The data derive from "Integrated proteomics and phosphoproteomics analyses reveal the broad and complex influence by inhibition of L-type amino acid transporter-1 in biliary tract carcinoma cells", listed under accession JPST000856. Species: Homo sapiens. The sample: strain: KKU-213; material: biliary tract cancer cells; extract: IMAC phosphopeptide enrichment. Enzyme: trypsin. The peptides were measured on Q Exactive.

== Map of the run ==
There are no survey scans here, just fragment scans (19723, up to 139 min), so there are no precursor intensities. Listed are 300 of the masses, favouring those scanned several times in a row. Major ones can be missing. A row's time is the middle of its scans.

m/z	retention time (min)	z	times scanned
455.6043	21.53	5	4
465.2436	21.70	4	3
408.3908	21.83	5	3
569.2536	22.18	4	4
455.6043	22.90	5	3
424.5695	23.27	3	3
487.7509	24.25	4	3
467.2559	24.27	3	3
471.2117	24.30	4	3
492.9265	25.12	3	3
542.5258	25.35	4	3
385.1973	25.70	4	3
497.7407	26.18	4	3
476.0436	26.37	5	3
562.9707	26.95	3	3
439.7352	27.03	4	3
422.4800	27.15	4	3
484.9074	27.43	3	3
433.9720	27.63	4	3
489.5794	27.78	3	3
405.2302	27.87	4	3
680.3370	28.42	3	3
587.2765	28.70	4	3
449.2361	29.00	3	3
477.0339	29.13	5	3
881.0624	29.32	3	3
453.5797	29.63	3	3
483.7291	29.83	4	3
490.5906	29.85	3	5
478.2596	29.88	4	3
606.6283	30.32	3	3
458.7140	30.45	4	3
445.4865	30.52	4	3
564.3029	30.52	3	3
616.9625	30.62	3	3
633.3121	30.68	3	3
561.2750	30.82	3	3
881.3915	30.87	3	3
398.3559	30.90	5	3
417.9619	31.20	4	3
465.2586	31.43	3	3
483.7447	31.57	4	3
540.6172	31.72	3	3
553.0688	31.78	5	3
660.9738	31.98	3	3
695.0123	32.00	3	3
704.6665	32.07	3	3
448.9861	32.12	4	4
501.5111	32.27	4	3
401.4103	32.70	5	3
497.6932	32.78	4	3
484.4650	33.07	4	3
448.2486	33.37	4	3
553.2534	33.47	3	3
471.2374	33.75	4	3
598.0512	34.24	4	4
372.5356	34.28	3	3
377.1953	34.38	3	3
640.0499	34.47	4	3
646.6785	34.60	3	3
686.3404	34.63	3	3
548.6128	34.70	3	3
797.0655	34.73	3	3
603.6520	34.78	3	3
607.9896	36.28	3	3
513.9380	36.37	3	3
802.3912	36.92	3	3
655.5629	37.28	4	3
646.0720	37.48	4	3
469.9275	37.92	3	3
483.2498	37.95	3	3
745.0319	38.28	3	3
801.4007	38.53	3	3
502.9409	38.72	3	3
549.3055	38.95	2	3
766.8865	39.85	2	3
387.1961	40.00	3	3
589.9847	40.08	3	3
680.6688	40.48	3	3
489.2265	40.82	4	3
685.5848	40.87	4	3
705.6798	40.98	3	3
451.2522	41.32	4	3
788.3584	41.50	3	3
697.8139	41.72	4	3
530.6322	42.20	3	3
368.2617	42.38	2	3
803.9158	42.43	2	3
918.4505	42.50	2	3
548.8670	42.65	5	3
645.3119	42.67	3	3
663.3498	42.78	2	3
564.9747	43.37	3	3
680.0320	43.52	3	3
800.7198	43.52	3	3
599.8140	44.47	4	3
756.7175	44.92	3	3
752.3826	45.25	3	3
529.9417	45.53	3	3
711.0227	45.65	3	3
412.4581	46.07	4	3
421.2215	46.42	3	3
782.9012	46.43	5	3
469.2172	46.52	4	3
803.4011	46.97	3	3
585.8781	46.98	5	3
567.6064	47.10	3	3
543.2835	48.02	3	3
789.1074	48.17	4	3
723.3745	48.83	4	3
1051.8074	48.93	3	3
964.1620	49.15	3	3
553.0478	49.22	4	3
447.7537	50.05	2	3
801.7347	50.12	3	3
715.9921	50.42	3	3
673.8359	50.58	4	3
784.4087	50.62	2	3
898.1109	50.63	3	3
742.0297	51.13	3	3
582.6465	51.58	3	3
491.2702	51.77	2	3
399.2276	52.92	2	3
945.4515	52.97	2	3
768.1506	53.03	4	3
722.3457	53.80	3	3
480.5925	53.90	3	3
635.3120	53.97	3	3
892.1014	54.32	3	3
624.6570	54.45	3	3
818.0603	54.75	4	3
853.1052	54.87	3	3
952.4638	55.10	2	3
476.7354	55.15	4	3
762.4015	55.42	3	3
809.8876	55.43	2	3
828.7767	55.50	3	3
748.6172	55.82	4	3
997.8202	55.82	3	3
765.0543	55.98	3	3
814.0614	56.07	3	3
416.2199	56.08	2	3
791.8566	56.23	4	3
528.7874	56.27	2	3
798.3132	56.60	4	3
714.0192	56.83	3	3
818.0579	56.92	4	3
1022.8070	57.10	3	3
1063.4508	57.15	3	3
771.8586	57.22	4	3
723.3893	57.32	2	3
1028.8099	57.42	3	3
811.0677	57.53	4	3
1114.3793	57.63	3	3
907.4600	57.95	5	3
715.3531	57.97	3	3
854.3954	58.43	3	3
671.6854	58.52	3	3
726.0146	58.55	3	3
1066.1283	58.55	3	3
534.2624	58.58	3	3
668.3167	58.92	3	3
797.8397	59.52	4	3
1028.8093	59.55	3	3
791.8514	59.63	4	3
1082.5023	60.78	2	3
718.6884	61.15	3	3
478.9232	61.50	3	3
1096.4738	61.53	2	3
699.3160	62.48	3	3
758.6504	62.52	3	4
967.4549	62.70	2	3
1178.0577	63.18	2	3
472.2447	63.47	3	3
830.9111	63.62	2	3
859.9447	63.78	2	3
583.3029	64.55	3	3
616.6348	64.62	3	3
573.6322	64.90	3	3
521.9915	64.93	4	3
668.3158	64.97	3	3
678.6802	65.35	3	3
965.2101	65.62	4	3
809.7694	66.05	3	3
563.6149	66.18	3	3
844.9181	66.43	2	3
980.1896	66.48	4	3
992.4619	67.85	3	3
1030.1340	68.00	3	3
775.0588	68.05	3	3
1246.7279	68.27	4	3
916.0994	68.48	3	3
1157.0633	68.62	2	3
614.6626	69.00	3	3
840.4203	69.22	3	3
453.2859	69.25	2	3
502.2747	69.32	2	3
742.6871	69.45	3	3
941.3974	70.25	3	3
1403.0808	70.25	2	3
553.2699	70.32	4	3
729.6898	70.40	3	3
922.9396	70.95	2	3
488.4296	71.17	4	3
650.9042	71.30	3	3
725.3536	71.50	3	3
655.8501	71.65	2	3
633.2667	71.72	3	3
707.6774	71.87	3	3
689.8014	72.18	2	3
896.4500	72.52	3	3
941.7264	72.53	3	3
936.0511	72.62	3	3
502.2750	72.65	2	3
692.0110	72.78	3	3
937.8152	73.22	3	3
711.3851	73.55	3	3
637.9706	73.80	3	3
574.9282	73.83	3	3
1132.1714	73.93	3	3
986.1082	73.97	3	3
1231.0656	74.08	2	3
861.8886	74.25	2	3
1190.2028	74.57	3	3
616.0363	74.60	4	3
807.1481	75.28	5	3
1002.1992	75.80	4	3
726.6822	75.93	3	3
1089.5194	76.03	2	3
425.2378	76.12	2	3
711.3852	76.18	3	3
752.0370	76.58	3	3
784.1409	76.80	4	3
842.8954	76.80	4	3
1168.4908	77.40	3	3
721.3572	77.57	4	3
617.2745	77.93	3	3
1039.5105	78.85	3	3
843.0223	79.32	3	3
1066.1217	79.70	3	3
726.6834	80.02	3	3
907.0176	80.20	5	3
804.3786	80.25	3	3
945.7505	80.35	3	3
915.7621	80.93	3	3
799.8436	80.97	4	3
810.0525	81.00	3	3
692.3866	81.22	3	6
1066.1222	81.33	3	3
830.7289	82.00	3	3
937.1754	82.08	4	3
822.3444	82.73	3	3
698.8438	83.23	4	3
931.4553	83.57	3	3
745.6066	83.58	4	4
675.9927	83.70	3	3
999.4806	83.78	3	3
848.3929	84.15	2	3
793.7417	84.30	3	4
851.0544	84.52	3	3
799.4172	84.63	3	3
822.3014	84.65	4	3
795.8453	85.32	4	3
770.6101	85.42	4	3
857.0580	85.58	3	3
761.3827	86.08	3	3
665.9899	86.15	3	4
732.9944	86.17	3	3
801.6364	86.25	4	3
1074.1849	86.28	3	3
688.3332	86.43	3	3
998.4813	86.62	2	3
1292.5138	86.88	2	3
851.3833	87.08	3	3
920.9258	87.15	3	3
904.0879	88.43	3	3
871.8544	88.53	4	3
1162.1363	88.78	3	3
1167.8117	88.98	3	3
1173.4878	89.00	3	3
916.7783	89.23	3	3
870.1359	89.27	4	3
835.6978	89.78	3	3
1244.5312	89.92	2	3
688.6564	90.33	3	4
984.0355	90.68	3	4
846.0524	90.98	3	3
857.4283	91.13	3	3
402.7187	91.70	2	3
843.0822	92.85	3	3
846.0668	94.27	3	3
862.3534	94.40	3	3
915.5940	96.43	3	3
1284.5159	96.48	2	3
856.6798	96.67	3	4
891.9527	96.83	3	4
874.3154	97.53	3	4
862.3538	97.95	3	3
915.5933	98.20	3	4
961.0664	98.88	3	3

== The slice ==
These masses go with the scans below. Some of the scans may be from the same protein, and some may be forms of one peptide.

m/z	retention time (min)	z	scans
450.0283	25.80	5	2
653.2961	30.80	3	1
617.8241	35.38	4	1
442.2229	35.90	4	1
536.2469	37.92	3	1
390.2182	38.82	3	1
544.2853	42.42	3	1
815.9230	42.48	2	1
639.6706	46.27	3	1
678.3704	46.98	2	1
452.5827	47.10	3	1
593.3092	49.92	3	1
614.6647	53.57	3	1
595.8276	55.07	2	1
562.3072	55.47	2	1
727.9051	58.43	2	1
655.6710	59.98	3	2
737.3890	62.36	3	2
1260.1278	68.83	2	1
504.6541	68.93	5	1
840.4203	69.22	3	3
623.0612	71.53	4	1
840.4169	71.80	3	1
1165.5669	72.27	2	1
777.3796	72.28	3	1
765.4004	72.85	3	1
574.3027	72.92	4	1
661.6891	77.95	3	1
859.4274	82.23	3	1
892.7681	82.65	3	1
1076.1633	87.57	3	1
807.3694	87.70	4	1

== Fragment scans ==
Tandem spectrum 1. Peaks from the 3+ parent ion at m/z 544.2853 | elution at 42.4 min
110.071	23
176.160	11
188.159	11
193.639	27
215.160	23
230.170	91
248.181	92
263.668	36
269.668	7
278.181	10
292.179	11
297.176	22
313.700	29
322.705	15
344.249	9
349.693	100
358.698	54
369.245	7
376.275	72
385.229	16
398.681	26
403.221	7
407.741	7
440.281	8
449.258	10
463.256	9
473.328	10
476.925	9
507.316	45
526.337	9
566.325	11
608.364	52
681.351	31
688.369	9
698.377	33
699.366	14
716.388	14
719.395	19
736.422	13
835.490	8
Top hit: [TMT6plex]-RAS[Phospho]GDVQTMK[TMT6plex], confident, 99%
Fragment annotation: 193.64 (b1++) | 230.17 (cleaved tag) | 263.67 (b3-H3PO4++) | 292.18 (b4-H3PO4++) | 349.69 (b5-H3PO4++) | 376.28 (y1) | 398.68 (b5++) | 440.28 (b2-NH3) | 463.26 (b7-H3PO4++) | 507.32 (y2) | 608.36 (y3) | 698.38 (b5-H3PO4) | 719.40 (y4-NH3) | 736.42 (y4) | 835.49 (y5)

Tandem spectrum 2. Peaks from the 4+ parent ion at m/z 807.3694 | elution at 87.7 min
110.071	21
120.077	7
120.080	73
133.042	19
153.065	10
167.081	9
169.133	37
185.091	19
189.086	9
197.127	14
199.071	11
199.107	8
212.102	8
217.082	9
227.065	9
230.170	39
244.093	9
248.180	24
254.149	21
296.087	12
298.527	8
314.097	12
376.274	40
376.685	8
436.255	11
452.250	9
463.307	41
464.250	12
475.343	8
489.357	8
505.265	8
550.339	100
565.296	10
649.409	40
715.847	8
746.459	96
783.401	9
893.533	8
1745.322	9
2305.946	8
Top hit: [Acetyl]-AALS[Phospho]PTFATSTQDSTC[Carbamidomethyl]LQDSEFPVSSK[TMT6plex], probable, 85%; or something else, unlikely, 15%
Fragment annotation: 120.08 (F immonium) | 133.04 (C(cam) immonium) | 167.08 (b2-H2O) | 169.13 (PV-CO internal) | 185.09 (b2) | 189.09 (TS internal) | 197.13 (PV internal) | 199.07 (SE-H2O internal) | 199.11 (PT internal) | 217.08 (SE internal) | 230.17 (cleaved tag) | 244.09 (QD internal) | 376.27 (y1) | 463.31 (y2) | 464.25 (b5-H3PO4) | 550.34 (y3) | 565.30 (b6-H3PO4) | 649.41 (y4) | 746.46 (y5) | 783.40 (b8-H3PO4) | 893.53 (y6)

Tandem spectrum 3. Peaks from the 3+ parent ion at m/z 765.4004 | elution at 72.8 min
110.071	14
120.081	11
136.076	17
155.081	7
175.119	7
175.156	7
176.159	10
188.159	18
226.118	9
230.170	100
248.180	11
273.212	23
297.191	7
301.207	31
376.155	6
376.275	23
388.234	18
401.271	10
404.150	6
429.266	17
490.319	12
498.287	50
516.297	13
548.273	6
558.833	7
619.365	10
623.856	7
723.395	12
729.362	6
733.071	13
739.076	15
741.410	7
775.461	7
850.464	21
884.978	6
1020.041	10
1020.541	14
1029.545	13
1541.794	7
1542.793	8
Top hit: [TMT6plex]-AQS[Phospho]PGAVEEILDRENK[TMT6plex], confident, 99%
Fragment annotation: 226.12 (PGA internal) | 230.17 (cleaved tag) | 273.21 (a1) | 301.21 (b1) | 376.28 (y1) | 388.23 (y4++) | 401.27 (a2) | 429.27 (b2) | 490.32 (y2) | 498.29 (b3-H3PO4) | 558.83 (y7++) | 619.37 (y3) | 723.40 (b6-H3PO4) | 775.46 (y4)

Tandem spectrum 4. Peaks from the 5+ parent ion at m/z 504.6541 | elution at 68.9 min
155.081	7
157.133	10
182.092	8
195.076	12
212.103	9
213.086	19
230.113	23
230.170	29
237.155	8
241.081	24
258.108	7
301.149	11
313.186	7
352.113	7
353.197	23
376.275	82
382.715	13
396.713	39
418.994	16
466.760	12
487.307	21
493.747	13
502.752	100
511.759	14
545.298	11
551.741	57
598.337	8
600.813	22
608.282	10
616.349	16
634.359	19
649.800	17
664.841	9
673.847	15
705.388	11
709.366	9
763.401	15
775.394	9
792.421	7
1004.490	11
Top hit: [TMT6plex]-RSYS[Phospho]SPDITQAIQEEEK[TMT6plex], likely, 70%; or [TMT6plex]-RSYSS[Phospho]PDITQAIQEEEK[TMT6plex], unlikely, 20%; or [TMT6plex]-RS[Phospho]YSSPDITQAIQEEEK[TMT6plex], unlikely, 5%
Fragment annotation, taking the likeliest candidate: 212.10 (TQ-H2O internal) | 213.09 (PD internal) | 230.11 (TQ internal) | 230.17 (cleaved tag) | 237.16 (b2++) | 258.11 (QE internal) | 301.15 (TQA internal) | 313.19 (QAI internal) | 353.20 (b4-H3PO4++) | 376.28 (y1) | 396.71 (b5-H3PO4++) | 487.31 (y2-H2O) | 502.75 (b7-H3PO4++) | 551.74 (b7++) | 608.28 (b8++) | 616.35 (y3-H2O) | 634.36 (y3) | 649.80 (b9-H2O++) | 673.85 (b10-H3PO4++) | 705.39 (b4-H3PO4) | 709.37 (b11-H3PO4++) | 763.40 (y4) | 792.42 (b5-H3PO4) | 1004.49 (b7-H3PO4)

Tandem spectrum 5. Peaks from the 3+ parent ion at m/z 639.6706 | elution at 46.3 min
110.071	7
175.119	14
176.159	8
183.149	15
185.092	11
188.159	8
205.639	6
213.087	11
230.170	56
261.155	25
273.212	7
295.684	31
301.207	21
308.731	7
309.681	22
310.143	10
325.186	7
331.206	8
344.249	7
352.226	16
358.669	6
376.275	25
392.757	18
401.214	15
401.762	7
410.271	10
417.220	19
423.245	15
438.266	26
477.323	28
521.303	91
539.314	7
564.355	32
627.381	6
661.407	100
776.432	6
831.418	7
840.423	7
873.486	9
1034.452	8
Top hit: [TMT6plex]-AHT[Phospho]PLNTPDPSTK[TMT6plex], confident, 99%
Fragment annotation: 110.07 (H immonium) | 185.09 (PS internal) | 213.09 (PD internal) | 230.17 (cleaved tag) | 261.16 (b3-H3PO4++) | 273.21 (a1) | 301.21 (b1) | 309.68 (b4-H3PO4++) | 310.14 (b3++) | 325.19 (PLN internal) | 331.21 (y4++) | 358.67 (b4++) | 376.28 (y1) | 410.27 (a2) | 423.25 (b6-H3PO4++) | 438.27 (b2) | 477.32 (y2) | 521.30 (b3-H3PO4) | 564.36 (y3) | 661.41 (y4) | 776.43 (y5) | 873.49 (y6)

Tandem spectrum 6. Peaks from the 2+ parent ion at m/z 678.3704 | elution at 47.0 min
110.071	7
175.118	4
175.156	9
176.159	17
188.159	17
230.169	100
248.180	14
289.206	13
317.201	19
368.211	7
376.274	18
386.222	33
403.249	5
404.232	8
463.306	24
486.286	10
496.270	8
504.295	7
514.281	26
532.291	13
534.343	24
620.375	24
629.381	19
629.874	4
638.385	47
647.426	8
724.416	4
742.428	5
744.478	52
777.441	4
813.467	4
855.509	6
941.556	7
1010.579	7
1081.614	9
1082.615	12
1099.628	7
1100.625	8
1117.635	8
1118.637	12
Top hit: [TMT6plex]-SS[Phospho]QPLASK[TMT6plex], confident, 99%
Fragment annotation: 230.17 (cleaved tag) | 289.21 (a1) | 317.20 (b1) | 376.27 (y1) | 386.22 (b2-H3PO4) | 463.31 (y2) | 514.28 (b3-H3PO4) | 534.34 (y3) | 629.38 (parent-H3PO4++) | 647.43 (y4) | 724.42 (b5-H3PO4) | 744.48 (y5) | 855.51 (y6-NH3) | 941.56 (y7-H3PO4)

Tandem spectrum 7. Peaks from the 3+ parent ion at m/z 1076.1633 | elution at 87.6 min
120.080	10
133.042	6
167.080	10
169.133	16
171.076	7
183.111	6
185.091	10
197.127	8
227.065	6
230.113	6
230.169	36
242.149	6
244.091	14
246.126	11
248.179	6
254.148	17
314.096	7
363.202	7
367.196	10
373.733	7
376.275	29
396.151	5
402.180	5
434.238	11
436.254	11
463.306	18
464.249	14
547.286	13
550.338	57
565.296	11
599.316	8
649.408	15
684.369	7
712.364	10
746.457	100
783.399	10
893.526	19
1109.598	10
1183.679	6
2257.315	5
Same neutral mass as scan 2, at another charge and at about the same time. The peaks in common include that scan's b2, y1, y2, y3, y4, y5 and y6.
Top hit: [Acetyl]-AALS[Phospho]PTFATSTQDSTC[Carbamidomethyl]LQDSEFPVSSK[TMT6plex], probable, 95%
Fragment annotation: 120.08 (F immonium) | 133.04 (C(cam) immonium) | 167.08 (b2-H2O) | 169.13 (PV-CO internal) | 185.09 (b2) | 197.13 (PV internal) | 230.11 (TQ internal) | 230.17 (cleaved tag) | 242.15 (LQ internal) | 244.09 (QD internal) | 367.20 (b4-H3PO4) | 373.73 (y5++) | 376.28 (y1) | 402.18 (C[Carbamidomethyl]LQ internal) | 463.31 (y2) | 464.25 (b5-H3PO4) | 550.34 (y3) | 565.30 (b6-H3PO4) | 649.41 (y4) | 712.36 (b7-H3PO4) | 746.46 (y5) | 783.40 (b8-H3PO4) | 893.53 (y6) | 1109.60 (y8)

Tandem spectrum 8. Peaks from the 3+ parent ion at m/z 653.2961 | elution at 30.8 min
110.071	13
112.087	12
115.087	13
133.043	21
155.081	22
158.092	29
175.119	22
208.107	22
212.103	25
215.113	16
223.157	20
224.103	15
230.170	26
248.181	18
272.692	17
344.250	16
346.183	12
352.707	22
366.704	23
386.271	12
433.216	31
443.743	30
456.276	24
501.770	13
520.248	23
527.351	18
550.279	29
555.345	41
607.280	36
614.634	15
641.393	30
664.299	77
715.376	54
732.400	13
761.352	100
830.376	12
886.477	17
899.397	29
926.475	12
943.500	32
Top hit: [TMT6plex]-RSVC[Carbamidomethyl]PGGSS[Phospho]PGSSSGGGR, probable, 90%; or [TMT6plex]-RSVC[Carbamidomethyl]PGGS[Phospho]SPGSSSGGGR, unlikely, 5%
Fragment annotation, taking the likeliest candidate: 112.09 (R-NH3 immonium) | 133.04 (C(cam) immonium) | 155.08 (PG internal) | 158.09 (y1-NH3) | 175.12 (y1) | 208.11 (y5-H2O++) | 212.10 (PGG internal) | 215.11 (y2-NH3) | 230.17 (cleaved tag) | 346.18 (y4) | 366.70 (b4++) | 386.27 (b1) | 433.22 (y5) | 443.74 (b6++) | 456.28 (b2-NH3) | 520.25 (y6) | 550.28 (b9-H3PO4++) | 555.35 (b3-NH3) | 607.28 (y7) | 664.30 (y8) | 715.38 (b4-NH3) | 732.40 (b4) | 761.35 (y9) | 830.38 (y10-H3PO4) | 886.48 (b6) | 926.48 (b7-NH3) | 943.50 (b7)

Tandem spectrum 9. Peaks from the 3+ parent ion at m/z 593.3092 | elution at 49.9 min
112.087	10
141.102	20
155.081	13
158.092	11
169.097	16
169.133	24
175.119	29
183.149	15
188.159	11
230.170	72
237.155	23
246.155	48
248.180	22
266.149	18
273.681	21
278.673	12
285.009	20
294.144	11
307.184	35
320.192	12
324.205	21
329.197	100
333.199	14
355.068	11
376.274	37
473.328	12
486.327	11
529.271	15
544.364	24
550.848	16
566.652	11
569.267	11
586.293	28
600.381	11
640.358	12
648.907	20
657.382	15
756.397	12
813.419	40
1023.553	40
Top hit: [TMT6plex]-SRT[Phospho]TPLGGLGPGEAR, possible, 55%; or [TMT6plex]-SRTT[Phospho]PLGGLGPGEAR, unlikely, 35%; or [TMT6plex]-S[Phospho]RTTPLGGLGPGEAR, unlikely, 5%
Fragment annotation, taking the likeliest candidate: 112.09 (R-NH3 immonium) | 155.08 (GP internal) | 158.09 (y1-NH3) | 175.12 (y1) | 230.17 (cleaved tag) | 237.16 (b2++) | 246.16 (y2) | 278.67 (b3-H3PO4++) | 329.20 (b4-H3PO4++) | 529.27 (y5) | 569.27 (y6-NH3) | 586.29 (y6) | 657.38 (b4-H3PO4) | 756.40 (y8) | 813.42 (y9) | 1023.55 (y11)

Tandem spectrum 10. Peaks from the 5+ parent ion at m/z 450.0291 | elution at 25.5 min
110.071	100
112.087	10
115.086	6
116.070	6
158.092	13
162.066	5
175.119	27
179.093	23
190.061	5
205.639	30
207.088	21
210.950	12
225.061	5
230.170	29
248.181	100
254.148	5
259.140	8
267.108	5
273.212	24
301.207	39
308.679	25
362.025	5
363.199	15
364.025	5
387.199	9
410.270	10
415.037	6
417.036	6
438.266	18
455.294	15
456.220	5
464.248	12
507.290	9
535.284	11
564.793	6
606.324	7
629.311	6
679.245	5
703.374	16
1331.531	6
Top hit: [TMT6plex]-ARAHSHEEAS[Phospho]RPAATSTR selected as M+2, probable, 90%; or [TMT6plex]-ARAHS[Phospho]HEEASRPAATSTR selected as M+2, unlikely, 5%
Fragment annotation, taking the likeliest candidate: 110.07 (H immonium) | 112.09 (R-NH3 immonium) | 158.09 (y1-NH3) | 175.12 (y1) | 230.17 (cleaved tag) | 259.14 (y2-NH3) | 267.11 (HE internal) | 273.21 (a1) | 301.21 (b1) | 363.20 (y3) | 464.25 (y4) | 535.28 (y5) | 564.79 (y11-H3PO4++) | 606.32 (y6) | 629.31 (y12-H3PO4++) | 703.37 (y7)

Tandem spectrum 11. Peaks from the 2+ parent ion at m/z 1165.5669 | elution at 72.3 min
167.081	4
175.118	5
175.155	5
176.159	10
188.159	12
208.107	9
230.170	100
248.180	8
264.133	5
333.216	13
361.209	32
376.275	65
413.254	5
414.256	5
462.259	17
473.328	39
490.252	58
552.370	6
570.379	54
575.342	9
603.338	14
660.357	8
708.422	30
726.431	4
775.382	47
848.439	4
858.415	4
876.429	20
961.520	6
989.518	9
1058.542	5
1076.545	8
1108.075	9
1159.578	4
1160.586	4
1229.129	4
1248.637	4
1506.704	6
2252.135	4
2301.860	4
Top hit: [TMT6plex]-MEIGDTLSTAEESS[Phospho]PPK[TMT6plex], probable, 90%; or [TMT6plex]-MEIGDTLSTAEES[Phospho]SPPK[TMT6plex], unlikely, 10%
Fragment annotation, taking the likeliest candidate: 230.17 (cleaved tag) | 333.22 (a1) | 361.21 (b1) | 376.28 (y1) | 462.26 (a2) | 473.33 (y2) | 490.25 (b2) | 552.37 (y3-H2O) | 570.38 (y3) | 575.34 (a3) | 603.34 (b3) | 660.36 (b4) | 726.43 (y5-H3PO4) | 775.38 (b5) | 848.44 (a6) | 858.42 (b6-H2O) | 876.43 (b6) | 961.52 (a7) | 989.52 (b7) | 1058.54 (b8-H2O) | 1076.55 (b8) | 1159.58 (b9-H2O) | 1160.59 (b9-H2O isotope) | 1248.64 (b10) | 1506.70 (b12)

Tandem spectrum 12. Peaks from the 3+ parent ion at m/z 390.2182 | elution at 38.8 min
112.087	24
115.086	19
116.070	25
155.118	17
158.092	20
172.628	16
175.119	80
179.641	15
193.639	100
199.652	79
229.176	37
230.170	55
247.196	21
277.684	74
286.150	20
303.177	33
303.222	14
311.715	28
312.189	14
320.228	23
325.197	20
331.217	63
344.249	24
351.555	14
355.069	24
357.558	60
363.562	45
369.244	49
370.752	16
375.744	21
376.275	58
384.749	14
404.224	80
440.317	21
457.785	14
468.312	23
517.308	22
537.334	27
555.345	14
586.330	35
Top hit: [TMT6plex]-RVS[Phospho]LTQR, confident, 99%
Fragment annotation: 112.09 (R-NH3 immonium) | 158.09 (y1-NH3) | 175.12 (y1) | 193.64 (b1++) | 230.17 (cleaved tag) | 277.68 (b3-H3PO4++) | 286.15 (y2-NH3) | 303.18 (y2) | 357.56 (parent-H3PO4+++) | 384.75 (b5-H3PO4++) | 404.22 (y3) | 468.31 (b2-NH3) | 517.31 (y4) | 586.33 (y5-H3PO4)

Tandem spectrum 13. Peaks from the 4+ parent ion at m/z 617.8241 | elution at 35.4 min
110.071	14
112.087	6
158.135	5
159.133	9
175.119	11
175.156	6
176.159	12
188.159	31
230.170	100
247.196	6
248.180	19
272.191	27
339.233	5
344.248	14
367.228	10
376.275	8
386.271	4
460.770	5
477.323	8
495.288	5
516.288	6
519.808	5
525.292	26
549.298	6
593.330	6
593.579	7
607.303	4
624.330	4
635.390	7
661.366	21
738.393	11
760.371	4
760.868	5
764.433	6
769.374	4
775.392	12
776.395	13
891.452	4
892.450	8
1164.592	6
Top hit: [TMT6plex]-HQEGK[TMT6plex]VS[Phospho]DEREGTTK[TMT6plex], confident, 99%
Fragment annotation: 110.07 (H immonium) | 112.09 (R-NH3 immonium) | 230.17 (cleaved tag) | 339.23 (a1) | 367.23 (b1) | 376.28 (y1) | 460.77 (y6++) | 477.32 (y2) | 495.29 (b2) | 516.29 (y7-H2O++) | 519.81 (b5++) | 525.29 (y7++) | 593.33 (parent-H3PO4++++) | 593.58 (parent-H3PO4++++ isotope) | 607.30 (b3-NH3) | 624.33 (b3) | 635.39 (y4) | 661.37 (b8-H3PO4++) | 764.43 (y5)

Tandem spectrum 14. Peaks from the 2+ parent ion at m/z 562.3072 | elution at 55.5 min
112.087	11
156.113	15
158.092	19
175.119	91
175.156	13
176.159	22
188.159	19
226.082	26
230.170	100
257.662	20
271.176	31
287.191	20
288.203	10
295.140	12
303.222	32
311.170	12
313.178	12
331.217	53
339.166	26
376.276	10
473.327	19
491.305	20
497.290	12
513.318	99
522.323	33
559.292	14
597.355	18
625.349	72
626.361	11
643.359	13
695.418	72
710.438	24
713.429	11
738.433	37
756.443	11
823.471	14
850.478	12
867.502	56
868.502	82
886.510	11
Top hit: [TMT6plex]-TPS[Phospho]QIIR, probable, 85%; or [TMT6plex]-T[Phospho]PSQIIR, unlikely, 5%
Fragment annotation, taking the likeliest candidate: 112.09 (R-NH3 immonium) | 158.09 (y1-NH3) | 175.12 (y1) | 230.17 (cleaved tag) | 271.18 (y2-NH3) | 288.20 (y2) | 303.22 (a1) | 331.22 (b1) | 497.29 (b3-H3PO4) | 513.32 (parent-H3PO4++) | 625.35 (b4-H3PO4) | 695.42 (y6-H3PO4) | 738.43 (b5-H3PO4)

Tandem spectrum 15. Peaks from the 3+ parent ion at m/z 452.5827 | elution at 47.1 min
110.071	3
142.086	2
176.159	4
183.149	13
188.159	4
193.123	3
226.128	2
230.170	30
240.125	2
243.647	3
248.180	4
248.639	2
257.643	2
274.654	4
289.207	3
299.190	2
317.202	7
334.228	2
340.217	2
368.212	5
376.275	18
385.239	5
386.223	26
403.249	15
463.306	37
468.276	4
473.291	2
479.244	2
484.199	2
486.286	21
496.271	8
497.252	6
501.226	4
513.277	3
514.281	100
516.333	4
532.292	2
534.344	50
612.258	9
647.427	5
Same neutral mass as scan 6, at another charge and at about the same time. The peaks in common include scan 6's b1, y1, y2, y3 and y4.
Top hit: [TMT6plex]-SS[Phospho]QPLASK[TMT6plex], probable, 95%
Fragment annotation: 230.17 (cleaved tag) | 289.21 (a1) | 317.20 (b1) | 376.28 (y1) | 386.22 (b2-H3PO4) | 463.31 (y2) | 484.20 (b2) | 514.28 (b3-H3PO4) | 516.33 (y3-H2O) | 534.34 (y3) | 612.26 (b3) | 647.43 (y4)

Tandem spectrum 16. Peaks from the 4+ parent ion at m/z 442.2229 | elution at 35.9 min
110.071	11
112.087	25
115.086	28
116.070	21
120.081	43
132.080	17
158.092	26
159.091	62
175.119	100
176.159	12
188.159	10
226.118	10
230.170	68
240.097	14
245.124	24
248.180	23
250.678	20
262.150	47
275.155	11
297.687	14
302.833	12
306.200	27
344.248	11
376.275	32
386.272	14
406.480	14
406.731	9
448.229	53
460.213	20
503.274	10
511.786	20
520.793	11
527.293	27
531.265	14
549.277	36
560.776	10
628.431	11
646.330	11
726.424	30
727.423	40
Top hit: [TMT6plex]-RRS[Phospho]PQEGPTWSR, confident, 99%
Fragment annotation: 112.09 (R-NH3 immonium) | 158.09 (y1-NH3) | 159.09 (W immonium) | 175.12 (y1) | 226.12 (PQ internal) | 230.17 (cleaved tag) | 245.12 (y2-NH3) | 262.15 (y2) | 306.20 (b3-H3PO4++) | 386.27 (b1) | 448.23 (y3) | 511.79 (b7-H3PO4++) | 531.27 (y4-H2O) | 549.28 (y4) | 560.78 (b7++) | 646.33 (y5)

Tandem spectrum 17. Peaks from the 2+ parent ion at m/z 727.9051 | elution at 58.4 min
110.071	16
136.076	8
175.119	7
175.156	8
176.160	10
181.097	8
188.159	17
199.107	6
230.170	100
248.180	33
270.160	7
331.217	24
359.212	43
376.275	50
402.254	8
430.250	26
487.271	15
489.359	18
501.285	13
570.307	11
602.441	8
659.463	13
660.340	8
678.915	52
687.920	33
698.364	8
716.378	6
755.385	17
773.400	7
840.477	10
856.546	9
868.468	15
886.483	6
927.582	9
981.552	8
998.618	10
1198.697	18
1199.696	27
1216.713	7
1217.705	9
Top hit: [TMT6plex]-EAAS[Phospho]QGLLK[TMT6plex], confident, 99%
Fragment annotation: 230.17 (cleaved tag) | 331.22 (a1) | 359.21 (b1) | 376.28 (y1) | 402.25 (a2) | 430.25 (b2) | 489.36 (y2) | 501.29 (b3) | 570.31 (b4-H3PO4) | 602.44 (y3) | 659.46 (y4) | 678.92 (parent-H3PO4++) | 698.36 (b5-H3PO4) | 755.39 (b6-H3PO4) | 856.55 (y6-H3PO4) | 868.47 (b7-H3PO4) | 927.58 (y7-H3PO4) | 981.55 (b8-H3PO4) | 998.62 (y8-H3PO4)

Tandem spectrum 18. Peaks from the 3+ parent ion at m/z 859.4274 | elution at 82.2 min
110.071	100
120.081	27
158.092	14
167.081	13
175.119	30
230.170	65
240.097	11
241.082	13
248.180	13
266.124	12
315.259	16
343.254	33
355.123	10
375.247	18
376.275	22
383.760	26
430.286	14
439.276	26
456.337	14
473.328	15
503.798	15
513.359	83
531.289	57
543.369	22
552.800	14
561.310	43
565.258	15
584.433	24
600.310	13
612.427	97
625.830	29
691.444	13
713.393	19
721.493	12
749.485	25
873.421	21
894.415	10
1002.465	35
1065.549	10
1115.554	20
Top hit: [TMT6plex]-IIGVHQEDELLEC[Carbamidomethyl]LS[Phospho]PATSR, confident, 99%
Fragment annotation: 110.07 (H immonium) | 158.09 (y1-NH3) | 175.12 (y1) | 230.17 (cleaved tag) | 266.12 (HQ internal) | 315.26 (a1) | 343.25 (b1) | 375.25 (b5++) | 439.28 (b6++) | 456.34 (b2) | 503.80 (b7++) | 513.36 (b3) | 531.29 (y5) | 552.80 (b8-NH3++) | 561.31 (b8++) | 584.43 (a4) | 600.31 (y6-H3PO4) | 612.43 (b4) | 625.83 (b9++) | 713.39 (y7-H3PO4) | 721.49 (a5) | 749.49 (b5) | 873.42 (y8-H3PO4) | 1002.47 (y9-H3PO4) | 1115.55 (y10-H3PO4)

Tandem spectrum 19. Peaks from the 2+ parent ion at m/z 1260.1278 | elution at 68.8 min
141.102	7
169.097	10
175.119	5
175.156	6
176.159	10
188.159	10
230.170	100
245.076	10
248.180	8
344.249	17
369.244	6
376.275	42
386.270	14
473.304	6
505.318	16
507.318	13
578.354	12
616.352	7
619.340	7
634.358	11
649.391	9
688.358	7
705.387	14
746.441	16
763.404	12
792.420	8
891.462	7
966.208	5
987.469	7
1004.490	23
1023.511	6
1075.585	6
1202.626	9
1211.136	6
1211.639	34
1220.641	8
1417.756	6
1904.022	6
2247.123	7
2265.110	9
Top hit: [TMT6plex]-RSYSS[Phospho]PDITQAIQEEEK[TMT6plex], possible, 60%; or [TMT6plex]-RSYS[Phospho]SPDITQAIQEEEK[TMT6plex], possible, 40%
Fragment annotation, taking the likeliest candidate: 230.17 (cleaved tag) | 376.28 (y1) | 386.27 (b1) | 473.30 (b2) | 505.32 (y2) | 616.35 (y3-H2O) | 619.34 (b3-NH3) | 634.36 (y3) | 705.39 (b4-H2O) | 763.40 (y4) | 792.42 (b5-H3PO4) | 891.46 (y5) | 1004.49 (b7-H3PO4) | 1023.51 (b16-H3PO4++) | 1075.59 (y7) | 1211.14 (parent-H3PO4++) | 1417.76 (y10)

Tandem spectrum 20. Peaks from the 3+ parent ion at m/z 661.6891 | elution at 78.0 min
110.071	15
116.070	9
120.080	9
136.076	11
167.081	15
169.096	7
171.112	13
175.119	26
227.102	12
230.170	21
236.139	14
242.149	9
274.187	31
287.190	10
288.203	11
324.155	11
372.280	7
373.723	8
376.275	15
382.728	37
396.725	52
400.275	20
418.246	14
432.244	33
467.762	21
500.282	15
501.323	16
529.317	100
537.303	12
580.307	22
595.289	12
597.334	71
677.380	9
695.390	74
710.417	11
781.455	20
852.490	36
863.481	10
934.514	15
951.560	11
Top hit: [TMT6plex]-GLEPS[Phospho]PAAVAALPPEVR, confident, 99%
Fragment annotation: 169.10 (PA internal) | 171.11 (AV internal) | 175.12 (y1) | 227.10 (EP internal) | 230.17 (cleaved tag) | 242.15 (AAV internal) | 274.19 (y2) | 287.19 (b1) | 324.16 (PPE internal) | 372.28 (a2) | 400.28 (b2) | 500.28 (y4) | 501.32 (a3) | 529.32 (b3) | 580.31 (y5-NH3) | 597.33 (y5) | 695.39 (b5-H3PO4) | 710.42 (y6) | 781.46 (y7) | 852.49 (y8) | 863.48 (b7-H3PO4) | 934.51 (b8-H3PO4) | 951.56 (y9)

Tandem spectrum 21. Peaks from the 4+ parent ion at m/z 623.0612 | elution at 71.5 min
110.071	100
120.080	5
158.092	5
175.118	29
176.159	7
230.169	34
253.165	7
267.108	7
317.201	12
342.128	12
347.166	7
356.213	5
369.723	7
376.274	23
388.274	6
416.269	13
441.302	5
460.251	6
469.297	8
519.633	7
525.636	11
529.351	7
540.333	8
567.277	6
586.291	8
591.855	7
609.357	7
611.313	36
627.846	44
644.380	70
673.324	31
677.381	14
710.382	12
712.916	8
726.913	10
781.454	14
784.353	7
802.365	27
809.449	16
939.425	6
Top hit: [TMT6plex]-SVIDLRPEDVVHESGS[Phospho]LGDR, likely, 80%; or [TMT6plex]-SVIDLRPEDVVHES[Phospho]GSLGDR, unlikely, 15%
Fragment annotation, taking the likeliest candidate: 110.07 (H immonium) | 158.09 (y1-NH3) | 175.12 (y1) | 230.17 (cleaved tag) | 267.11 (HE internal) | 317.20 (b1) | 342.13 (PED internal) | 347.17 (y3) | 388.27 (a2) | 416.27 (b2) | 460.25 (y4) | 529.35 (b3) | 586.29 (y6-H3PO4) | 627.85 (b9++) | 644.38 (b4) | 673.32 (y7-H3PO4) | 677.38 (b10++) | 726.91 (b11++) | 802.37 (y8-H3PO4) | 939.43 (y9-H3PO4)

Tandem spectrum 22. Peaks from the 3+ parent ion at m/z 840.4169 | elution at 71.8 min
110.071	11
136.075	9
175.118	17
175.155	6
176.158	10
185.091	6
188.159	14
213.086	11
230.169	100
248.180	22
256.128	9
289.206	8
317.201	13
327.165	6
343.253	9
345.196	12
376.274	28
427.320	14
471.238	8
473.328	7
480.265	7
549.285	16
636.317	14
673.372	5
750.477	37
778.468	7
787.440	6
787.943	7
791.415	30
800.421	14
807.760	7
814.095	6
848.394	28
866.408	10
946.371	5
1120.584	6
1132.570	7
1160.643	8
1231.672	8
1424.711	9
Top hit: [TMT6plex]-SYS[Phospho]SPDITQAIQEEEK[TMT6plex]R, possible, 60%; or [TMT6plex]-SYSS[Phospho]PDITQAIQEEEK[TMT6plex]R, possible, 40%
Fragment annotation, taking the likeliest candidate: 136.08 (Y immonium) | 175.12 (y1) | 230.17 (cleaved tag) | 289.21 (a1) | 317.20 (b1) | 480.27 (b2) | 549.29 (b3-H3PO4) | 636.32 (b4-H3PO4) | 787.44 (y11++) | 787.94 (y11++ isotope) | 807.76 (parent-H3PO4+++) | 848.39 (b6-H3PO4) | 946.37 (b6) | 1160.64 (y7) | 1231.67 (y8)

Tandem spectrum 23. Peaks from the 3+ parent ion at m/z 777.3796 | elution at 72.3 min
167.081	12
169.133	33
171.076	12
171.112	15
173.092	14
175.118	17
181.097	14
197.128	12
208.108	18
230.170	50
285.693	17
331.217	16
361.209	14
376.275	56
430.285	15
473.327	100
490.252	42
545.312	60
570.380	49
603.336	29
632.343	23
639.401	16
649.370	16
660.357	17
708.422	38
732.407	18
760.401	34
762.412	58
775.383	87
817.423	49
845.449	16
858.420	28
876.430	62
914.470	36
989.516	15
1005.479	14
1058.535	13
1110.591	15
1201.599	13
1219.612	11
Same neutral mass as scan 11, at another charge and at about the same time. Recurring here: that scan's b3, b4, b5, b6, b7, y1, y2 and y3.
Top hit: [TMT6plex]-MEIGDTLSTAEESS[Phospho]PPK[TMT6plex], probable, 90%; or [TMT6plex]-MEIGDTLSTAEES[Phospho]SPPK[TMT6plex], unlikely, 5%
Fragment annotation, taking the likeliest candidate: 171.11 (IG internal) | 173.09 (TA internal) | 230.17 (cleaved tag) | 285.69 (y3++) | 361.21 (b1) | 376.28 (y1) | 473.33 (y2) | 490.25 (b2) | 570.38 (y3) | 603.34 (b3) | 639.40 (y4-H3PO4) | 660.36 (b4) | 775.38 (b5) | 858.42 (b6-H2O) | 876.43 (b6) | 989.52 (b7) | 1058.54 (b8-H2O)

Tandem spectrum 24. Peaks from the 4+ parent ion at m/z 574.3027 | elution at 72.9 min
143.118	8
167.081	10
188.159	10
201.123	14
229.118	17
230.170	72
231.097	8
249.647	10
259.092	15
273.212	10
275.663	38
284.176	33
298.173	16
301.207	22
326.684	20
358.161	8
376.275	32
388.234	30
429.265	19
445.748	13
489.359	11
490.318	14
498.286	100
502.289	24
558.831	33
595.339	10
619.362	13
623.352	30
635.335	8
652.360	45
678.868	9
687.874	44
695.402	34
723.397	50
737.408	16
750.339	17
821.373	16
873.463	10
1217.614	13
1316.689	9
The same neutral mass as scan 3, at another charge and at about the same time. Shared peaks include that scan's b1, b2, y1, y2, y3, y4++ and y7++.
Top hit: [TMT6plex]-AQS[Phospho]PGAVEEILDRENK[TMT6plex], confident, 99%
Fragment annotation: 201.12 (VE-CO internal) | 229.12 (VE internal) | 230.17 (cleaved tag) | 231.10 (EE-CO internal) | 259.09 (EE internal) | 273.21 (a1) | 301.21 (b1) | 358.16 (VEE internal) | 376.28 (y1) | 388.23 (y4++) | 429.27 (b2) | 445.75 (y5++) | 490.32 (y2) | 498.29 (b3-H3PO4) | 502.29 (y6++) | 558.83 (y7++) | 595.34 (b4-H3PO4) | 619.36 (y3) | 623.35 (y8++) | 652.36 (b5-H3PO4) | 678.87 (y9-H2O++) | 687.87 (y9++) | 723.40 (b6-H3PO4) | 737.41 (y10++) | 750.34 (b5) | 821.37 (b6) | 873.46 (y5-NH3)

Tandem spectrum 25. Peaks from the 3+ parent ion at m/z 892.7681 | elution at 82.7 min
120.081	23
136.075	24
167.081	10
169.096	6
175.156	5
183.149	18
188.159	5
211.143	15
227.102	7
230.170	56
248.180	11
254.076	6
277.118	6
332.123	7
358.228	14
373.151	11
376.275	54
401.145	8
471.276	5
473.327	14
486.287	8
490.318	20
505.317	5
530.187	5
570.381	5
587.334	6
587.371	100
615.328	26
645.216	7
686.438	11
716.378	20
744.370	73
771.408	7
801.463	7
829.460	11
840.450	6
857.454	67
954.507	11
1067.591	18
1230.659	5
Top hit: [TMT6plex]-QQEELPIYSS[Phospho]DFEDVPNK[TMT6plex], possible, 50%; or [TMT6plex]-QQEELPIYS[Phospho]SDFEDVPNK[TMT6plex], possible, 40%; or [TMT6plex]-QQEELPIY[Phospho]SSDFEDVPNK[TMT6plex], unlikely, 5%
Fragment annotation, taking the likeliest candidate: 120.08 (F immonium) | 136.08 (Y immonium) | 183.15 (LP-CO internal) | 211.14 (LP internal) | 230.17 (cleaved tag) | 277.12 (FE internal) | 358.23 (b1) | 376.28 (y1) | 486.29 (b2) | 490.32 (y2) | 587.33 (a3) | 587.37 (y3) | 615.33 (b3) | 686.44 (y4) | 716.38 (a4) | 744.37 (b4) | 801.46 (y5) | 829.46 (a5) | 857.45 (b5) | 954.51 (b6) | 1067.59 (b7) | 1230.66 (b8)

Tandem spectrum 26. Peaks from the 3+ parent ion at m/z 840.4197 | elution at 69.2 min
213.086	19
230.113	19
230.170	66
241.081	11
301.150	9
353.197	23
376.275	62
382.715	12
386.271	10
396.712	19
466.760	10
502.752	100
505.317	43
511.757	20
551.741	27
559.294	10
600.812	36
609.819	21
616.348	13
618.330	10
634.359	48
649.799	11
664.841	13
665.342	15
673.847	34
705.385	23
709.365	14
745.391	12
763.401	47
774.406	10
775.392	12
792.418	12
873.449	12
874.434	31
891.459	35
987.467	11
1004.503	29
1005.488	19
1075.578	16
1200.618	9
Top hit: [TMT6plex]-RSYS[Phospho]SPDITQAIQEEEK[TMT6plex], likely, 70%; or [TMT6plex]-RS[Phospho]YSSPDITQAIQEEEK[TMT6plex], unlikely, 20%; or [TMT6plex]-RSYSS[Phospho]PDITQAIQEEEK[TMT6plex], unlikely, 10%
Fragment annotation, taking the likeliest candidate: 213.09 (PD internal) | 230.11 (TQ internal) | 230.17 (cleaved tag) | 301.15 (TQA internal) | 353.20 (b4-H3PO4++) | 376.28 (y1) | 386.27 (b1) | 396.71 (b5-H3PO4++) | 502.75 (b7-H3PO4++) | 505.32 (y2) | 551.74 (b7++) | 559.29 (b8-H3PO4++) | 609.82 (b9-H3PO4++) | 616.35 (y3-H2O) | 634.36 (y3) | 649.80 (b9-H2O++) | 673.85 (b10-H3PO4++) | 705.39 (b4-H3PO4) | 709.37 (b11-H3PO4++) | 745.39 (y4-H2O) | 763.40 (y4) | 792.42 (b5-H3PO4) | 873.45 (y5-H2O) | 874.43 (y5-NH3) | 891.46 (y5) | 1004.50 (b7-H3PO4) | 1075.58 (y7)

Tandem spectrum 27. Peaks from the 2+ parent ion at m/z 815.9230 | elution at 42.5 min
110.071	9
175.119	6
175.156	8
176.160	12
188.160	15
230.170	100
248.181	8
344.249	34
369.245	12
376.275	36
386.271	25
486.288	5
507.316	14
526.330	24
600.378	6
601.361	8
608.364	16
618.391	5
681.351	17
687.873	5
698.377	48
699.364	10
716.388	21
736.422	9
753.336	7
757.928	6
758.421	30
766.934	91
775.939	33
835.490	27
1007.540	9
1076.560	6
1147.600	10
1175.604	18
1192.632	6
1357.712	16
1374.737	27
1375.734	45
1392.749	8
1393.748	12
The same neutral mass as scan 1, in a different charge state and at about the same time. The peaks in common include that scan's y1, y2, y3, y4 and y5.
Top hit: [TMT6plex]-RAS[Phospho]GDVQTMK[TMT6plex], confident, 99%
Fragment annotation: 230.17 (cleaved tag) | 376.28 (y1) | 386.27 (b1) | 507.32 (y2) | 526.33 (b3-H3PO4) | 608.36 (y3) | 698.38 (b5-H3PO4) | 736.42 (y4) | 766.93 (parent-H3PO4++) | 835.49 (y5) | 1007.54 (y7) | 1076.56 (y8-H3PO4) | 1147.60 (y9-H3PO4)

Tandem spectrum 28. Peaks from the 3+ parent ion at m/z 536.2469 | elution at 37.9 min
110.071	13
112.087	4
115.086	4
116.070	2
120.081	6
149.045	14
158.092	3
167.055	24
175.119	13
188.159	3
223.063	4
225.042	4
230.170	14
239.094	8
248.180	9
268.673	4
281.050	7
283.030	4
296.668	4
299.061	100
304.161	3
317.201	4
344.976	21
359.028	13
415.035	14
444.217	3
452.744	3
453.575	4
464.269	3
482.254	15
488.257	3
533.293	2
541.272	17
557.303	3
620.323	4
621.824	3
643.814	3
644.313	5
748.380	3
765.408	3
Top hit: no peptide assigned

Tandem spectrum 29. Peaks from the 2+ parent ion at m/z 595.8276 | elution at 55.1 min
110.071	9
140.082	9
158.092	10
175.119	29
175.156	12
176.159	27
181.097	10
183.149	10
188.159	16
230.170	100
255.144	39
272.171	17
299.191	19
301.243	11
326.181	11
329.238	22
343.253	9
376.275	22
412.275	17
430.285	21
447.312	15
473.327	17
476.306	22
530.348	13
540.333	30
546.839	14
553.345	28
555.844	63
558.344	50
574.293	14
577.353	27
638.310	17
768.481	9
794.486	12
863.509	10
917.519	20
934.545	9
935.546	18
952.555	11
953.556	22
Top hit: [TMT6plex]-S[Phospho]LQPLAPR, confident, 99%
Fragment annotation: 158.09 (y1-NH3) | 175.12 (y1) | 230.17 (cleaved tag) | 255.14 (y2-NH3) | 272.17 (y2) | 326.18 (y3-NH3) | 412.28 (b2-H3PO4) | 540.33 (b3-H3PO4) | 546.84 (parent-H3PO4++) | 553.35 (y5) | 638.31 (b3) | 794.49 (y7)

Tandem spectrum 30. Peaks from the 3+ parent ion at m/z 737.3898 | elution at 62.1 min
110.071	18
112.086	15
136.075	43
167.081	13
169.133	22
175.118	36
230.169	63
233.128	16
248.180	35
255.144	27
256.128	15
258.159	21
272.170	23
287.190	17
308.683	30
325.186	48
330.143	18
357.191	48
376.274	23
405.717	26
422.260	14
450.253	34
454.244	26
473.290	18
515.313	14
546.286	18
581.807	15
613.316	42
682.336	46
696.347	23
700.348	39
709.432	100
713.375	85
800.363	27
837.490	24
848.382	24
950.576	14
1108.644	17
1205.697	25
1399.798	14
Top hit: [TMT6plex]-ERES[Phospho]PPPSALQPVQLPR, confident, 99%
Fragment annotation: 112.09 (R-NH3 immonium) | 175.12 (y1) | 230.17 (cleaved tag) | 255.14 (y2-NH3) | 256.13 (PSA internal) | 258.16 (b2++) | 272.17 (y2) | 325.19 (QPV internal) | 357.19 (b4-H3PO4++) | 405.72 (b5-H3PO4++) | 454.24 (b6-H3PO4++) | 515.31 (b2) | 546.29 (b8-H3PO4++) | 581.81 (b9-H3PO4++) | 709.43 (y6) | 713.38 (b4-H3PO4) | 837.49 (y7) | 950.58 (y8) | 1108.64 (y10) | 1205.70 (y11) | 1399.80 (y13)

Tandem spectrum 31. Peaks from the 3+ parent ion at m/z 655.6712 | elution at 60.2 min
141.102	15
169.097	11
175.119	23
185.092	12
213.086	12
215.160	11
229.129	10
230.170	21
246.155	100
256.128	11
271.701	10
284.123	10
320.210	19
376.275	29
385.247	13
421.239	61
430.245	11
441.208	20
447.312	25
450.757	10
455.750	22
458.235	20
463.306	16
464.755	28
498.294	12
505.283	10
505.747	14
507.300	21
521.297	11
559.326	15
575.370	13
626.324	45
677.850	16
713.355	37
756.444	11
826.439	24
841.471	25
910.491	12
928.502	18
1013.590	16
Top hit: [TMT6plex]-RALS[Phospho]SDSILSPAPDAR, probable, 85%; or [TMT6plex]-RALSS[Phospho]DSILSPAPDAR, unlikely, 10%
Fragment annotation, taking the likeliest candidate: 141.10 (PA-CO internal) | 169.10 (PA internal) | 175.12 (y1) | 185.09 (SP internal) | 213.09 (PD internal) | 229.13 (y2-NH3) | 230.17 (cleaved tag) | 246.16 (y2) | 256.13 (SPA internal) | 284.12 (APD internal) | 320.21 (b4-H3PO4++) | 421.24 (b6-H3PO4++) | 441.21 (y4-NH3) | 458.24 (y4) | 464.76 (b7-H3PO4++) | 521.30 (b8-H3PO4++) | 626.32 (y6) | 713.36 (y7) | 826.44 (y8) | 841.47 (b6-H3PO4) | 928.50 (b7-H3PO4)

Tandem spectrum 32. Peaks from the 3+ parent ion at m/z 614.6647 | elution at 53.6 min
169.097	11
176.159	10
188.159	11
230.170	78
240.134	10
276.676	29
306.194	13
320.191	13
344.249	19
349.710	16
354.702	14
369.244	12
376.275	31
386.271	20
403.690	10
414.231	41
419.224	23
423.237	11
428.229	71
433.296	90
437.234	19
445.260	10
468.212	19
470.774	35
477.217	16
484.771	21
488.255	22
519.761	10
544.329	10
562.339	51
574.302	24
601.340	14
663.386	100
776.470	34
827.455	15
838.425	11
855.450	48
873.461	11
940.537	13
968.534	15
Top hit: [TMT6plex]-RPS[Phospho]SSEIITEGK[TMT6plex], probable, 85%; or [TMT6plex]-RPSS[Phospho]SEIITEGK[TMT6plex], unlikely, 10%
Fragment annotation, taking the likeliest candidate: 230.17 (cleaved tag) | 276.68 (b3-H3PO4++) | 320.19 (b4-H3PO4++) | 376.28 (y1) | 386.27 (b1) | 403.69 (b5-H2O++) | 428.23 (b6-H3PO4++) | 433.30 (y2) | 468.21 (b6-H2O++) | 477.22 (b6++) | 484.77 (b7-H3PO4++) | 544.33 (y3-H2O) | 562.34 (y3) | 663.39 (y4) | 776.47 (y5) | 855.45 (b6-H3PO4) | 968.53 (b7-H3PO4)

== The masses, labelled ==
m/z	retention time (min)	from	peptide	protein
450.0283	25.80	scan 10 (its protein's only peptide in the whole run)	[TMT6plex]-ARAHSHEEAS[Phospho]RPAATSTR selected as M+2 (site uncertain)	SIPA1 (rests on one peptide)
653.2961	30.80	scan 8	[TMT6plex]-RSVC[Carbamidomethyl]PGGSS[Phospho]PGSSSGGGR (site uncertain)	SOWAHC
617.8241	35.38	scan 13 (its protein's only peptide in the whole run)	[TMT6plex]-HQEGK[TMT6plex]VS[Phospho]DEREGTTK[TMT6plex]	GPATCH4 (rests on one peptide)
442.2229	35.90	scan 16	[TMT6plex]-RRS[Phospho]PQEGPTWSR	CEP170B
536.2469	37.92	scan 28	not assigned	-
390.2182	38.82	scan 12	[TMT6plex]-RVS[Phospho]LTQR	PPP1R16A
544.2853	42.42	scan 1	[TMT6plex]-RAS[Phospho]GDVQTMK[TMT6plex]	DENND4C
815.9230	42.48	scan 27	[TMT6plex]-RAS[Phospho]GDVQTMK[TMT6plex]	DENND4C
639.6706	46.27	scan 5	[TMT6plex]-AHT[Phospho]PLNTPDPSTK[TMT6plex]	SETD2
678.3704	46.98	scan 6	[TMT6plex]-SS[Phospho]QPLASK[TMT6plex]	HMGA1
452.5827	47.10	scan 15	[TMT6plex]-SS[Phospho]QPLASK[TMT6plex]	HMGA1
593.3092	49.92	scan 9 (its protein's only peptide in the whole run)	[TMT6plex]-SRT[Phospho]TPLGGLGPGEAR (site uncertain)	FBRSL1 (rests on one peptide)
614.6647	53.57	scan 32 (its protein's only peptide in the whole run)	[TMT6plex]-RPS[Phospho]SSEIITEGK[TMT6plex] (site uncertain)	SENP7 (rests on one peptide)
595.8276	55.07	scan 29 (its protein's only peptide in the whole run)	[TMT6plex]-S[Phospho]LQPLAPR	MVP (rests on one peptide)
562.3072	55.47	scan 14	[TMT6plex]-TPS[Phospho]QIIR (site uncertain)	OTUD4
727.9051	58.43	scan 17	[TMT6plex]-EAAS[Phospho]QGLLK[TMT6plex]	PPP1R16A
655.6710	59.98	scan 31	[TMT6plex]-RALS[Phospho]SDSILSPAPDAR (site uncertain)	MISP
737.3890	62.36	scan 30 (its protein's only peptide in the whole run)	[TMT6plex]-ERES[Phospho]PPPSALQPVQLPR	MYPOP (rests on one peptide)
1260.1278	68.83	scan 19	[TMT6plex]-RSYSS[Phospho]PDITQAIQEEEK[TMT6plex] (site uncertain)	USP8
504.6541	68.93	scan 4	[TMT6plex]-RSYS[Phospho]SPDITQAIQEEEK[TMT6plex] (site uncertain)	USP8
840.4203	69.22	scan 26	[TMT6plex]-RSYS[Phospho]SPDITQAIQEEEK[TMT6plex] (site uncertain)	USP8
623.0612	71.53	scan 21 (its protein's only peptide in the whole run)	[TMT6plex]-SVIDLRPEDVVHESGS[Phospho]LGDR (site uncertain)	SYTL4 (rests on one peptide)
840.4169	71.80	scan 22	[TMT6plex]-SYS[Phospho]SPDITQAIQEEEK[TMT6plex]R (site uncertain)	USP8
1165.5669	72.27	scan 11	[TMT6plex]-MEIGDTLSTAEESS[Phospho]PPK[TMT6plex] (site uncertain)	SETD2
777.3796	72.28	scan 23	[TMT6plex]-MEIGDTLSTAEESS[Phospho]PPK[TMT6plex] (site uncertain)	SETD2
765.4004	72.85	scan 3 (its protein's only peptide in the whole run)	[TMT6plex]-AQS[Phospho]PGAVEEILDRENK[TMT6plex]	BET1L (rests on one peptide)
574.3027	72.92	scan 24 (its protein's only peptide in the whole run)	[TMT6plex]-AQS[Phospho]PGAVEEILDRENK[TMT6plex]	BET1L (rests on one peptide)
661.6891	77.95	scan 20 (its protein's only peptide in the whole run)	[TMT6plex]-GLEPS[Phospho]PAAVAALPPEVR	DIP2B (rests on one peptide)
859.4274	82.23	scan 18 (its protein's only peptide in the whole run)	[TMT6plex]-IIGVHQEDELLEC[Carbamidomethyl]LS[Phospho]PATSR	USP7 (rests on one peptide)
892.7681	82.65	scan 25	[TMT6plex]-QQEELPIYSS[Phospho]DFEDVPNK[TMT6plex] (site uncertain)	SETD2
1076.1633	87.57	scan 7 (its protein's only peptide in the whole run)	[Acetyl]-AALS[Phospho]PTFATSTQDSTC[Carbamidomethyl]LQDSEFPVSSK[TMT6plex]	ZNF317 (rests on one peptide)
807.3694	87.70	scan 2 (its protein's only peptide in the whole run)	[Acetyl]-AALS[Phospho]PTFATSTQDSTC[Carbamidomethyl]LQDSEFPVSSK[TMT6plex]	ZNF317 (rests on one peptide)

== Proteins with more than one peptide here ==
- Scans 4, 19, 22 and 26: 2 peptides of Ubiquitin carboxyl-terminal hydrolase 8 (USP8, P40818). These scans cover residues 715-732 of its 1118 residues.
- Scans 5, 11, 23 and 25: 3 peptides of Histone-lysine N-methyltransferase SETD2 (SETD2, Q9BYW2). These scans cover residues 118-134, 1198-1215 and 1851-1863 of its 2564 residues.
- Scans 12 and 17: 2 peptides of Protein phosphatase 1 regulatory subunit 16A (PPP1R16A, Q96I34). These scans cover residues 57-65 and 351-357 of its 528 residues.